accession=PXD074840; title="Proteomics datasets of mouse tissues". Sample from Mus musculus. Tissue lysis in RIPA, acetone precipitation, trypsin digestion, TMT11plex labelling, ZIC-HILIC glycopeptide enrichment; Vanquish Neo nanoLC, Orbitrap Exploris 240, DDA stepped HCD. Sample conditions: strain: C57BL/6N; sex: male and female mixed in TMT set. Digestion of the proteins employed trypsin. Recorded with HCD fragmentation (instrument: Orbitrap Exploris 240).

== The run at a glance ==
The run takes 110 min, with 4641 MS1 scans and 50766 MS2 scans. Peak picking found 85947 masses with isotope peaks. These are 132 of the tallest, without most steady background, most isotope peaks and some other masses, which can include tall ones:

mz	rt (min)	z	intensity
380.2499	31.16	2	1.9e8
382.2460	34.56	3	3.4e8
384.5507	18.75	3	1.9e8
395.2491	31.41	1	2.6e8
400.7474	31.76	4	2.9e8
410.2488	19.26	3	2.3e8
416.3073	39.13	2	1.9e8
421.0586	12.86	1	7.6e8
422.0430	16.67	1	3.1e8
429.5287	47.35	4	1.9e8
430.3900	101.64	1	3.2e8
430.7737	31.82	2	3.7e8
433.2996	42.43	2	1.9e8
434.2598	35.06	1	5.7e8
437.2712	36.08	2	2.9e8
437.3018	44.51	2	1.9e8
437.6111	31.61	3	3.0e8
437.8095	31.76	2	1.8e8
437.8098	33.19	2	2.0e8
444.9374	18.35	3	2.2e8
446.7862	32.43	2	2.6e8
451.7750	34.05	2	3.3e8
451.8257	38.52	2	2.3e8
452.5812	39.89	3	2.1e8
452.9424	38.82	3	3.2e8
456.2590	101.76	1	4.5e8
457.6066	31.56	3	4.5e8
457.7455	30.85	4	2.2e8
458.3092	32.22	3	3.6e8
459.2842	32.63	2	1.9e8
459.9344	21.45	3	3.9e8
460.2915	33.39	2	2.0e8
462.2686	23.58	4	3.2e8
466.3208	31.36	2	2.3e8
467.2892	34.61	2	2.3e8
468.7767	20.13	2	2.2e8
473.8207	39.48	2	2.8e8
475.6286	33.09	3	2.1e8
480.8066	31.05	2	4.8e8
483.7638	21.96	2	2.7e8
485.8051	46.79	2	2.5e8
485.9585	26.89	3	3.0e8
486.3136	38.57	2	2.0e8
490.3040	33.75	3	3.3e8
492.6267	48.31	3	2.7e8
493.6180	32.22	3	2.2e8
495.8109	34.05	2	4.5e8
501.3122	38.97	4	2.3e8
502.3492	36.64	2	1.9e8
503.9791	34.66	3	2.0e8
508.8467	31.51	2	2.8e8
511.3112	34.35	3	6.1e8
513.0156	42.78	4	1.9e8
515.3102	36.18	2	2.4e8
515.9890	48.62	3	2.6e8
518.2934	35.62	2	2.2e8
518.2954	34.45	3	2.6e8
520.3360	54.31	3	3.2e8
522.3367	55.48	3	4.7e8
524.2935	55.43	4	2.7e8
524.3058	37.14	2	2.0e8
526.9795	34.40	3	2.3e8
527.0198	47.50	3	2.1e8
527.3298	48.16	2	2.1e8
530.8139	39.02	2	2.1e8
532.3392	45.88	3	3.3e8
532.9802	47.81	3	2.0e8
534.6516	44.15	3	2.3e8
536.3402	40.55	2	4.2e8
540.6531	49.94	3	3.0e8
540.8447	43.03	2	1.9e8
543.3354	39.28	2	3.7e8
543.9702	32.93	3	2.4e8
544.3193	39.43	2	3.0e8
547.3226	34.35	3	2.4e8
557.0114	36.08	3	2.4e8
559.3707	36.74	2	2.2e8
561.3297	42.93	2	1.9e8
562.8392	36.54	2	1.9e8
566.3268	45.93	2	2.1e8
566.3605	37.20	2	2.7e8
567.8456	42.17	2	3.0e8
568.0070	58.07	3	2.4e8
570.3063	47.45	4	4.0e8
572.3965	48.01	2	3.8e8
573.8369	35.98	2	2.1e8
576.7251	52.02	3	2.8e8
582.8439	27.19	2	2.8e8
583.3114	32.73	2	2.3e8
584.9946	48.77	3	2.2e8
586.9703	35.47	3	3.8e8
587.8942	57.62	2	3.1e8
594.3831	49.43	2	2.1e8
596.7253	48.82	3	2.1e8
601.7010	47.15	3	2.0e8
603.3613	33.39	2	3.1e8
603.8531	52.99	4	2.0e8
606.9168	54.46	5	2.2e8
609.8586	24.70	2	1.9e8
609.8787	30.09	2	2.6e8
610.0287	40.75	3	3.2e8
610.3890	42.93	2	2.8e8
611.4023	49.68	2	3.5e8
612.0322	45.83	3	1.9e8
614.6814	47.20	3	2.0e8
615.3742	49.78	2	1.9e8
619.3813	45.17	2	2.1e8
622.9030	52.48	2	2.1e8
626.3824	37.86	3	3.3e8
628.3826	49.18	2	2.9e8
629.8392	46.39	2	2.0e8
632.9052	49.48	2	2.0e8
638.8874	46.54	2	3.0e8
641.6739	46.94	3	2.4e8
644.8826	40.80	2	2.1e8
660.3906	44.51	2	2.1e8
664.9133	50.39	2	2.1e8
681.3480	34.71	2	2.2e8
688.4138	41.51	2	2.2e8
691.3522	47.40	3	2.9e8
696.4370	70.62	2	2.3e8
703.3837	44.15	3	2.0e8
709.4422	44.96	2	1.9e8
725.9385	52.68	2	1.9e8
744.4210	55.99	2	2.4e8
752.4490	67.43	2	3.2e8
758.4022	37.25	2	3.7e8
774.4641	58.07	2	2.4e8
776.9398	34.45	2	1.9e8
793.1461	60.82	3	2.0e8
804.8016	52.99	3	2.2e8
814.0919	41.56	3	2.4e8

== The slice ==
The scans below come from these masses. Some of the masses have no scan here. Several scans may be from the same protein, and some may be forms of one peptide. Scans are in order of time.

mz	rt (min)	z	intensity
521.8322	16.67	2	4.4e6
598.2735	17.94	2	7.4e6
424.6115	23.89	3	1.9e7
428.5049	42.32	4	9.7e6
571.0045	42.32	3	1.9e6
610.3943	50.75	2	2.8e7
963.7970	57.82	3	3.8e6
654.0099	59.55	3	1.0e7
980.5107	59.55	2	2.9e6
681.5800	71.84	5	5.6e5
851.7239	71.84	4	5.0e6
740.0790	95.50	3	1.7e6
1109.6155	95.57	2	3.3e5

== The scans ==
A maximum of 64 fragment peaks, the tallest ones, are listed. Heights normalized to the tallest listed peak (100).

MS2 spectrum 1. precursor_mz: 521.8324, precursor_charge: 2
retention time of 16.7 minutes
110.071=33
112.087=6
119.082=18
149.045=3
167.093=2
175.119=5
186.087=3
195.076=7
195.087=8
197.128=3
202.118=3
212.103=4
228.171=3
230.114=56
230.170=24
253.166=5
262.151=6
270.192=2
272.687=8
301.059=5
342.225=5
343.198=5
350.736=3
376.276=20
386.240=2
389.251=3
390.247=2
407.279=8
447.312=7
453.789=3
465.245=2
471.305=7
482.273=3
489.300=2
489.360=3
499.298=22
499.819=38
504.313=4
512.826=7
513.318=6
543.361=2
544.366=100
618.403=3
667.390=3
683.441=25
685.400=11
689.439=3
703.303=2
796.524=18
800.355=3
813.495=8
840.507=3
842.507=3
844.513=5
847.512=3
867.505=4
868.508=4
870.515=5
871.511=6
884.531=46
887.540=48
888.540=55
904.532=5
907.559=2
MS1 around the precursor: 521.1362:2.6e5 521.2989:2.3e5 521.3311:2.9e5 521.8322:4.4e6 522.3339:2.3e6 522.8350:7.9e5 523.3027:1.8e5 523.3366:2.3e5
Candidate peptides:
1) TQIRPAK(tmt), 99%
Peak labels:
* 376.276 = y1
* 447.312 = y2
* 544.366 = y3
* 350.736 = y4++
* 407.279 = y5++
* 471.305 = y6++
* 230.114 = b2
* 343.198 = b3
* 499.298 = b4
* 667.390 = b6
* 683.441 = y4-NH3
* 342.225 = y4-NH3++
* 796.524 = y5-NH3
* 212.103 = b2-H2O
* 482.273 = b4-NH3
* 202.118 = a2
* 512.826 = parent-H2O++
* 513.318 = parent-NH3++
* 270.192 = int(IR)
* 112.087 = imm R-NH3
* 230.170 = whole tag

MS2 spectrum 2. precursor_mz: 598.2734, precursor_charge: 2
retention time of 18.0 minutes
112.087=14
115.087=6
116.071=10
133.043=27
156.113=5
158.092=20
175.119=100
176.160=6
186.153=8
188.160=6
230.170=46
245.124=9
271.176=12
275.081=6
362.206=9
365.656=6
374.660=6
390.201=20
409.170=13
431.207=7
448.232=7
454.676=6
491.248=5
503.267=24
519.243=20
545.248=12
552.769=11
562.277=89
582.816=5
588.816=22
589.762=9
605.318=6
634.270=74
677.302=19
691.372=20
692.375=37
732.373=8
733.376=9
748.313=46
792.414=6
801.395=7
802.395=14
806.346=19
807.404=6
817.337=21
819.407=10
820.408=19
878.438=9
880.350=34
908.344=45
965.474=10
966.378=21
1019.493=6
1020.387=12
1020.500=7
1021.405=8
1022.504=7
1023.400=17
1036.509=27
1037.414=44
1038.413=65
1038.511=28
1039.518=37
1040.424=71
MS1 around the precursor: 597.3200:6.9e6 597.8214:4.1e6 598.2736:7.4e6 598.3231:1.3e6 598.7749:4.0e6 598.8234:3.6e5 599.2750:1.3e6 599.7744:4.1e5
Candidate peptides:
1) (tmt)-C(cam)EDNC(cam)IR, 99%
Peak labels:
* 175.119 = y1
* 448.232 = y3
* 562.277 = y4
* 677.302 = y5
* 806.346 = y6
* 390.201 = b1
* 519.243 = b2
* 634.270 = b3
* 748.313 = b4
* 908.344 = b5
* 158.092 = y1-NH3
* 271.176 = y2-NH3
* 431.207 = y3-NH3
* 545.248 = y4-NH3
* 362.206 = a1
* 491.248 = a2
* 880.350 = a5
* 589.762 = parent-NH3++
* 112.087 = imm R-NH3
* 133.043 = imm C(cam)
* 230.170 = whole tag
Apparently also in the isolation window: (tmt)-SADTQSISR [z=2] - b3 503.267, y6 691.372, b5 732.373, b6 819.407

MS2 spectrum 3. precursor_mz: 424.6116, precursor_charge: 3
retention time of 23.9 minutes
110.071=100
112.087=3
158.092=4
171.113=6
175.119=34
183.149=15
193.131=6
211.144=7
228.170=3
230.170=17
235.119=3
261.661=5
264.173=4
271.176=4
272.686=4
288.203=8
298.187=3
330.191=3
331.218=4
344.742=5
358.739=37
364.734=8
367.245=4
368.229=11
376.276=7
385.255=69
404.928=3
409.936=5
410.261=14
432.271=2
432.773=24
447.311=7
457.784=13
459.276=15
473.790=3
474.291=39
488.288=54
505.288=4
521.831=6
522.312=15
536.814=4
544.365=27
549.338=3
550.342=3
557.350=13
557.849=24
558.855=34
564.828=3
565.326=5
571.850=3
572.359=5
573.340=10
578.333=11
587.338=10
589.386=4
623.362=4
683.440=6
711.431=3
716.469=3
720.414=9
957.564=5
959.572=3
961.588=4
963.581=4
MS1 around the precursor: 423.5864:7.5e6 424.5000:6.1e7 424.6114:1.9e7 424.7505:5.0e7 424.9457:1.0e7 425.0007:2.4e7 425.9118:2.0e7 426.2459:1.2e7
Relative to scan 1, this peptide measures about 229.16 Da heavier. The peaks in common include that scan's y1, y2 and y3. Shifted by that mass: scan 1's b2 to 459.276, b3 to 572.359.
Candidate peptides:
1) (tmt)-TQIRPAK(tmt), 90%
Peak labels:
* 376.276 = y1
* 447.311 = y2
* 544.365 = y3
* 272.686 = y3++
* 331.218 = b1
* 459.276 = b2
* 572.359 = b3
* 364.734 = b4++
* 264.173 = y3-NH3++
* 683.440 = y4-NH3
* 711.431 = b4-NH3
* 112.087 = imm R-NH3
* 230.170 = whole tag

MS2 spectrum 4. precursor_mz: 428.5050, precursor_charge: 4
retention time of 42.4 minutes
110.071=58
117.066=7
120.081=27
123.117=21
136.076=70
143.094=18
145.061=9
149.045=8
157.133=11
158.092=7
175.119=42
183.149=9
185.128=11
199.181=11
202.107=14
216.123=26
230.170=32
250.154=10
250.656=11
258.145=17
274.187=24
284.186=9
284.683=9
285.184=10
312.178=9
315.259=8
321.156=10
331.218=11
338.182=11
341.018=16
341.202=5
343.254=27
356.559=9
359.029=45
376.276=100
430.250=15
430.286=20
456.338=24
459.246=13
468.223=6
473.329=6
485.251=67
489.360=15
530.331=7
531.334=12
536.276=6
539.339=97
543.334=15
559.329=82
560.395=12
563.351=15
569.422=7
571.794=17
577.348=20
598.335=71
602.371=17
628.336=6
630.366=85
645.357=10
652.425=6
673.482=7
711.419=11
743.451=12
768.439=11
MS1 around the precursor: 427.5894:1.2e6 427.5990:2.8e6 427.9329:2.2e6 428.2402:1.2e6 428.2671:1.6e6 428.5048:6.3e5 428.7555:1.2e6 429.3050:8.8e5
Candidate peptides:
1) (tmt)-ILLANRNEVFHR, 99%
Peak labels:
* 175.119 = y1
* 312.178 = y2
* 459.246 = y3
* 536.276 = y8++
* 571.794 = y9++
* 628.336 = y10++
* 343.254 = b1
* 456.338 = b2
* 569.422 = b3
* 577.348 = b8++
* 158.092 = y1-NH3
* 315.259 = a1
* 110.071 = imm H
* 120.081 = imm F
* 230.170 = whole tag

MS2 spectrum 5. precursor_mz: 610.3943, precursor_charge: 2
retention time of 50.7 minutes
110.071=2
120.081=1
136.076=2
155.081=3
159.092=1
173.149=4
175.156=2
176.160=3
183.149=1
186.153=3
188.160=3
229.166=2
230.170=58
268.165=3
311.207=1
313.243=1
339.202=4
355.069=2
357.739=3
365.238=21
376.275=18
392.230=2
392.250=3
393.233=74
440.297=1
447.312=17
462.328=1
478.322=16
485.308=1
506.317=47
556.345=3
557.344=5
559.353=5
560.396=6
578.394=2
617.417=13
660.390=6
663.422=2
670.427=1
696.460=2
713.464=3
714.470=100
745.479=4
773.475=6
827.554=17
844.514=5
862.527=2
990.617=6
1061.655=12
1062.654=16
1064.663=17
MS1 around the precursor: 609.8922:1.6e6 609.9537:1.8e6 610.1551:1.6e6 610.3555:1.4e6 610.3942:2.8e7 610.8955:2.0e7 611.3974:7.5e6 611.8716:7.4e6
Candidate peptides:
1) (tmt)-YLPGLAK(tmt), 99%
Peak labels:
* 376.275 = y1
* 447.312 = y2
* 560.396 = y3
* 617.417 = y4
* 714.470 = y5
* 357.739 = y5++
* 827.554 = y6
* 393.233 = b1
* 506.317 = b2
* 660.390 = b4
* 773.475 = b5
* 844.514 = b6
* 365.238 = a1
* 478.322 = a2
* 745.479 = a5
* 155.081 = int(PG)
* 268.165 = int(LPG)
* 339.202 = int(PGLA)
* 136.076 = imm Y
* 230.170 = whole tag

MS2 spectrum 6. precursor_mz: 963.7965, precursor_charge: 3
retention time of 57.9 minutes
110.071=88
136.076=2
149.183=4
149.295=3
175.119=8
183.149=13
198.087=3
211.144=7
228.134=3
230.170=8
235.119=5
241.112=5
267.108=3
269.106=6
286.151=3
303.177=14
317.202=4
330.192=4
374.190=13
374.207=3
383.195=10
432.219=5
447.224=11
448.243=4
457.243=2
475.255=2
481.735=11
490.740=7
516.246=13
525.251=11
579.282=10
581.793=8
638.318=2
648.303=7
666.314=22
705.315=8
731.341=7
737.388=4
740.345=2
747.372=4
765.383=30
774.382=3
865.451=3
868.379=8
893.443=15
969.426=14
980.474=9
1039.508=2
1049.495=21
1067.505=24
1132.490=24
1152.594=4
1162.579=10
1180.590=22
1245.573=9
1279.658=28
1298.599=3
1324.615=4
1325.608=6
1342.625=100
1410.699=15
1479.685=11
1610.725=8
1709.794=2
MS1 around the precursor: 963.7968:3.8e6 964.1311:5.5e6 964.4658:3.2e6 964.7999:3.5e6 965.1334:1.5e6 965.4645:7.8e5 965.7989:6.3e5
Candidate peptides:
1) (tmt)-SMMSVQSSLVMHPIYTYGSEEQR, 99%
Peak labels:
* 175.119 = y1
* 303.177 = y2
* 432.219 = y3
* 705.315 = y6
* 868.379 = y7
* 969.426 = y8
* 1132.490 = y9
* 1245.573 = y10
* 1342.625 = y11
* 1479.685 = y12
* 740.345 = y12++
* 1610.725 = y13
* 1709.794 = y14
* 317.202 = b1
* 448.243 = b2
* 579.282 = b3
* 666.314 = b4
* 765.383 = b5
* 893.443 = b6
* 980.474 = b7
* 1067.505 = b8
* 1180.590 = b9
* 1279.658 = b10
* 1410.699 = b11
* 774.382 = b12++
* 286.151 = y2-NH3
* 1324.615 = y11-H2O
* 1325.608 = y11-NH3
* 731.341 = y12-H2O++
* 747.372 = b5-H2O
* 1049.495 = b8-H2O
* 1162.579 = b9-H2O
* 638.318 = a4
* 737.388 = a5
* 865.451 = a6
* 1039.508 = a8
* 1152.594 = a9
* 183.149 = int(PI-CO)
* 211.144 = int(PI)
* 228.134 = int(VQ)
* 235.119 = int(HP)
* 241.112 = int(MH-CO)
* 269.106 = int(MH)
* 374.207 = int(PIY)
* 475.255 = int(PIYT)
* 110.071 = imm H
* 136.076 = imm Y
* 230.170 = whole tag

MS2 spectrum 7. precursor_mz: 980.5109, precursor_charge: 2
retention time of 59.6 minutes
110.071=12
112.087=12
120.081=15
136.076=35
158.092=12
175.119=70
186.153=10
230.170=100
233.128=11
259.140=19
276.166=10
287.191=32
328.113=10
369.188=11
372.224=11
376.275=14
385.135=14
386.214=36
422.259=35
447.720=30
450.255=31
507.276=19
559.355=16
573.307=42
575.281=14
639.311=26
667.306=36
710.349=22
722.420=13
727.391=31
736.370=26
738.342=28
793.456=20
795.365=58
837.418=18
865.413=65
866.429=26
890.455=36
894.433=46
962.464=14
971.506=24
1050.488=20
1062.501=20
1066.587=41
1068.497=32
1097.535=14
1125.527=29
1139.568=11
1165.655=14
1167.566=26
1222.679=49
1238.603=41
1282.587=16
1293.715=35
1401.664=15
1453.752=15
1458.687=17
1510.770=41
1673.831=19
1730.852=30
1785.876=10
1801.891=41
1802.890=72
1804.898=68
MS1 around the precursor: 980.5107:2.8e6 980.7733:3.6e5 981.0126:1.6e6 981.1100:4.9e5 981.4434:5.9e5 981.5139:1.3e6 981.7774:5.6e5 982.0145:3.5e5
Candidate peptides:
1) (tmt)-GYGC(cam)AGVSSVAYGLLTR, 99%
Peak labels:
* 175.119 = y1
* 276.166 = y2
* 559.355 = y5
* 722.420 = y6
* 793.456 = y7
* 1066.587 = y10
* 1165.655 = y11
* 1222.679 = y12
* 1293.715 = y13
* 1453.752 = y14
* 1510.770 = y15
* 1673.831 = y16
* 837.418 = y16++
* 287.191 = b1
* 450.255 = b2
* 507.276 = b3
* 667.306 = b4
* 738.342 = b5
* 795.365 = b6
* 894.433 = b7
* 1068.497 = b9
* 1167.566 = b10
* 1238.603 = b11
* 1401.664 = b12
* 1458.687 = b13
* 158.092 = y1-NH3
* 259.140 = y2-NH3
* 372.224 = y3-NH3
* 1050.488 = b9-H2O
* 422.259 = a2
* 639.311 = a4
* 710.349 = a5
* 1139.568 = a10
* 971.506 = parent-H2O++
* 112.087 = imm R-NH3
* 136.076 = imm Y
* 230.170 = whole tag

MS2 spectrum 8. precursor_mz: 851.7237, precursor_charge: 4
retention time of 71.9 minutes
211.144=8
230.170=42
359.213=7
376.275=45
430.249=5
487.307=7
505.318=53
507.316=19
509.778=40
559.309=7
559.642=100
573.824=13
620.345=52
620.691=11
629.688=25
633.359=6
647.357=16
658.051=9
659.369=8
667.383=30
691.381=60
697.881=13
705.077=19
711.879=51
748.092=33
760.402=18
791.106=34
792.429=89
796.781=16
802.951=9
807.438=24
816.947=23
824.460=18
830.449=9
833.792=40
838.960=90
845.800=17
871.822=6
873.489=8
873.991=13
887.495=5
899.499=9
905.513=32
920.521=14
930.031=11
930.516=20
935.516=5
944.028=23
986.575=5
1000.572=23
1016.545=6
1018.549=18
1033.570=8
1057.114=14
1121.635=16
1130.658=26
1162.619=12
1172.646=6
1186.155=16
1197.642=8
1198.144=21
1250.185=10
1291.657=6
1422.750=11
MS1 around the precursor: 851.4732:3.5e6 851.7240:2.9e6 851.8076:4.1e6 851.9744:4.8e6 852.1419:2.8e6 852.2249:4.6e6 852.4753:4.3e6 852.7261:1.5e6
Candidate peptides:
1) (tmt)-SSRPVFDWK(tmt)DPLILEEQLTADEK(tmt), 99%
Peak labels:
* 376.275 = y1
* 505.318 = y2
* 620.345 = y3
* 691.381 = y4
* 792.429 = y5
* 905.513 = y6
* 1033.570 = y7
* 1162.619 = y8
* 1291.657 = y9
* 1018.549 = b7
* 509.778 = b7++
* 838.960 = b10++
* 559.642 = b10+++
* 887.495 = b11++
* 944.028 = b12++
* 629.688 = b12+++
* 1000.572 = b13++
* 667.383 = b13+++
* 1057.114 = b14++
* 705.077 = b14+++
* 1121.635 = b15++
* 748.092 = b15+++
* 1186.155 = b16++
* 791.106 = b16+++
* 1250.185 = b17++
* 833.792 = b17+++
* 487.307 = y2-H2O
* 1016.545 = y7-NH3
* 807.438 = y12-NH3++
* 830.449 = b10-NH3++
* 935.516 = b12-NH3++
* 211.144 = int(PL)
* 659.369 = int(DWK(tmt))
* 230.170 = whole tag

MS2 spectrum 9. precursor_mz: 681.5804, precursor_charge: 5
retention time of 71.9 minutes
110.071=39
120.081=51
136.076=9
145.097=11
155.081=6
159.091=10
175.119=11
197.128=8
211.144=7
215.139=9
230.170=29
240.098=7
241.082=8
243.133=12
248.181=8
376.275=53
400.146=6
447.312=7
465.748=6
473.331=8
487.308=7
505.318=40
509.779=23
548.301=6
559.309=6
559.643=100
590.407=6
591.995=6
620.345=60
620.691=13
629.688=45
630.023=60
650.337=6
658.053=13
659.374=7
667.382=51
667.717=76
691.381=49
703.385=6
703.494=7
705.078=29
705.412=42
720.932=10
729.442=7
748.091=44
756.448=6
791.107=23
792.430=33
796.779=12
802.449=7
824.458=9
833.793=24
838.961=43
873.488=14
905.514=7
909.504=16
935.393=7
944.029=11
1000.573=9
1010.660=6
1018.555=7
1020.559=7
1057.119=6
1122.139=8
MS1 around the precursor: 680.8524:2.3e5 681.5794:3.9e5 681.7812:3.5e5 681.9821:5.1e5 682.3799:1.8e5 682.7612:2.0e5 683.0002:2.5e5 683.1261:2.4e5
Same neutral mass as scan 8, in a different charge state and at about the same time. The peaks in common include that scan's b16+++, b17+++, y1, y2, y3, y4, y5 and y6.
Candidate peptides:
1) (tmt)-SSRPVFDWK(tmt)DPLILEEQLTADEK(tmt), 99%
Peak labels:
* 376.275 = y1
* 505.318 = y2
* 620.345 = y3
* 691.381 = y4
* 792.430 = y5
* 905.514 = y6
* 1018.555 = b7
* 509.779 = b7++
* 838.961 = b10++
* 559.643 = b10+++
* 591.995 = b11+++
* 944.029 = b12++
* 629.688 = b12+++
* 1000.573 = b13++
* 667.382 = b13+++
* 1057.119 = b14++
* 705.078 = b14+++
* 748.091 = b15+++
* 791.107 = b16+++
* 833.793 = b17+++
* 487.308 = y2-H2O
* 197.128 = int(PV)
* 211.144 = int(PL)
* 215.139 = int(LT)
* 243.133 = int(LE)
* 659.374 = int(DWK(tmt))
* 120.081 = imm F
* 159.091 = imm W
* 230.170 = whole tag
* 630.023 = b12+++ M+1
* 667.717 = b13+++ M+1
* 705.412 = b14+++ M+1

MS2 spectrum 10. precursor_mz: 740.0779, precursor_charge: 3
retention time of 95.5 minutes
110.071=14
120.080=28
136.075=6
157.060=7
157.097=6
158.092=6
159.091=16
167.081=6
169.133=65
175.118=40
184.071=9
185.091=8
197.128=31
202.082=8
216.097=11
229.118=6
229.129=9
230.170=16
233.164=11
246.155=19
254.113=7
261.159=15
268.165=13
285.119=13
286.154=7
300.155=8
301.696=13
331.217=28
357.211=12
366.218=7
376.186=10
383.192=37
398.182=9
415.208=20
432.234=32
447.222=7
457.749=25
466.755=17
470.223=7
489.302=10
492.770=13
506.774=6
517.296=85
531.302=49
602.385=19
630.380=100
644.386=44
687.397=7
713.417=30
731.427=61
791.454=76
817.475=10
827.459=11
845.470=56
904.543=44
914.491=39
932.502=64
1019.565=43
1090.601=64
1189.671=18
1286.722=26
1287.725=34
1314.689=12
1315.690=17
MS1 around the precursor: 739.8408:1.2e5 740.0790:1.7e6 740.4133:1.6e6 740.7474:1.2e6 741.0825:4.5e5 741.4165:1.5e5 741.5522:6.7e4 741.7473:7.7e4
Candidate peptides:
1) (tmt)-TWITNSPVADLFIVWAR, 99%
Peak labels:
* 175.118 = y1
* 246.155 = y2
* 432.234 = y3
* 531.302 = y4
* 644.386 = y5
* 791.454 = y6
* 904.543 = y7
* 1019.565 = y8
* 1090.601 = y9
* 1189.671 = y10
* 1286.722 = y11
* 331.217 = b1
* 517.296 = b2
* 630.380 = b3
* 731.427 = b4
* 845.470 = b5
* 932.502 = b6
* 1314.689 = b10
* 158.092 = y1-NH3
* 229.129 = y2-NH3
* 415.208 = y3-NH3
* 713.417 = b4-H2O
* 827.459 = b5-H2O
* 914.491 = b6-H2O
* 489.302 = a2
* 602.385 = a3
* 817.475 = a5
* 157.097 = int(SP-CO)
* 167.081 = int(SP-H2O)
* 169.133 = int(PV-CO)
* 184.071 = int(NS-H2O)
* 185.091 = int(SP)
* 197.128 = int(PV)
* 202.082 = int(NS)
* 216.097 = int(TN)
* 229.118 = int(DL)
* 233.164 = int(LF-CO)
* 261.159 = int(LF)
* 268.165 = int(PVA)
* 286.154 = int(VW)
* 300.155 = int(ADL)
* 376.186 = int(DLF)
* 383.192 = int(PVAD)
* 447.222 = int(ADLF)
* 120.080 = imm F
* 159.091 = imm W
* 230.170 = whole tag
* 1287.725 = y11 M+1
* 1315.690 = b10 M+1

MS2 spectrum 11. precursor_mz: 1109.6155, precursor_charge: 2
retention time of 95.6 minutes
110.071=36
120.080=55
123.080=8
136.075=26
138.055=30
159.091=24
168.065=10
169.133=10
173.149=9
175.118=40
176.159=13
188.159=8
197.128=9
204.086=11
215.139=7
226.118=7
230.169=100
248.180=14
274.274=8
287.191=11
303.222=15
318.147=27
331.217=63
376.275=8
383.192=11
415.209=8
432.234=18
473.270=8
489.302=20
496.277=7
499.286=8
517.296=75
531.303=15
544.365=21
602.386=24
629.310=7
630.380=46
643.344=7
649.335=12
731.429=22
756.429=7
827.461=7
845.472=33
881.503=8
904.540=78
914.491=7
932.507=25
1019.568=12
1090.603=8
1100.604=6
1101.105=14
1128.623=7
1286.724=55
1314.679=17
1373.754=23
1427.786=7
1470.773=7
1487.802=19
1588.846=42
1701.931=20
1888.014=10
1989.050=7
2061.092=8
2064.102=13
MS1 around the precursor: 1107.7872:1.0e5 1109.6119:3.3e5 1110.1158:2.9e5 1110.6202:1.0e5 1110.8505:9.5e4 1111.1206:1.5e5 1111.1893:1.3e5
The same neutral mass as scan 10, at another charge and at about the same time. The peaks in common include scan 10's b10, y1, y3, y4, y7, y8, y9 and y11.
Candidate peptides:
1) (tmt)-TWITNSPVADLFIVWAR, 99%
Peak labels:
* 175.118 = y1
* 432.234 = y3
* 531.303 = y4
* 904.540 = y7
* 1019.568 = y8
* 1090.603 = y9
* 1286.724 = y11
* 1373.754 = y12
* 1487.802 = y13
* 1588.846 = y14
* 1701.931 = y15
* 1888.014 = y16
* 331.217 = b1
* 517.296 = b2
* 630.380 = b3
* 731.429 = b4
* 845.472 = b5
* 932.507 = b6
* 1128.623 = b8
* 1314.679 = b10
* 415.209 = y3-NH3
* 1470.773 = y13-NH3
* 499.286 = b2-H2O
* 827.461 = b5-H2O
* 914.491 = b6-H2O
* 303.222 = a1
* 489.302 = a2
* 602.386 = a3
* 1100.604 = parent-H2O++
* 1101.105 = parent-NH3++
* 169.133 = int(PV-CO)
* 197.128 = int(PV)
* 215.139 = int(IT)
* 383.192 = int(PVAD)
* 496.277 = int(PVADL)
* 643.344 = int(PVADLF)
* 120.080 = imm F
* 159.091 = imm W
* 230.169 = whole tag

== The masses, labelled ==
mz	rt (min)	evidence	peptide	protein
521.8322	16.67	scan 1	TQIRPAK(tmt)	Gcdh
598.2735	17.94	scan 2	(tmt)-C(cam)EDNC(cam)IR	Gcdh
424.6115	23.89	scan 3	(tmt)-TQIRPAK(tmt)	Gcdh
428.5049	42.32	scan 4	(tmt)-ILLANRNEVFHR	Gcdh
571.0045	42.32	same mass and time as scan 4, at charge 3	(tmt)-ILLANRNEVFHR	Gcdh
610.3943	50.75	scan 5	(tmt)-YLPGLAK(tmt)	Gcdh
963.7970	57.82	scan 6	(tmt)-SMMSVQSSLVMHPIYTYGSEEQR	Gcdh
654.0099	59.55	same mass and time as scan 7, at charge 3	(tmt)-GYGC(cam)AGVSSVAYGLLTR	Gcdh
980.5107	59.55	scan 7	(tmt)-GYGC(cam)AGVSSVAYGLLTR	Gcdh
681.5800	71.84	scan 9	(tmt)-SSRPVFDWK(tmt)DPLILEEQLTADEK(tmt)	Gcdh
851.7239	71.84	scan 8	(tmt)-SSRPVFDWK(tmt)DPLILEEQLTADEK(tmt)	Gcdh
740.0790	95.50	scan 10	(tmt)-TWITNSPVADLFIVWAR	Gcdh
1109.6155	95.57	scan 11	(tmt)-TWITNSPVADLFIVWAR	Gcdh

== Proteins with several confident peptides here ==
- Scans 1, 2, 3, 4, 5, 6, 7, 8, 9, 10 and 11: 8 peptides of Glutaryl-CoA dehydrogenase, mitochondrial (Gcdh, Q60759). These scans cover residues 36-65, 83-94, 112-128, 139-161, 164-170 and 211-234 of its 438 residues.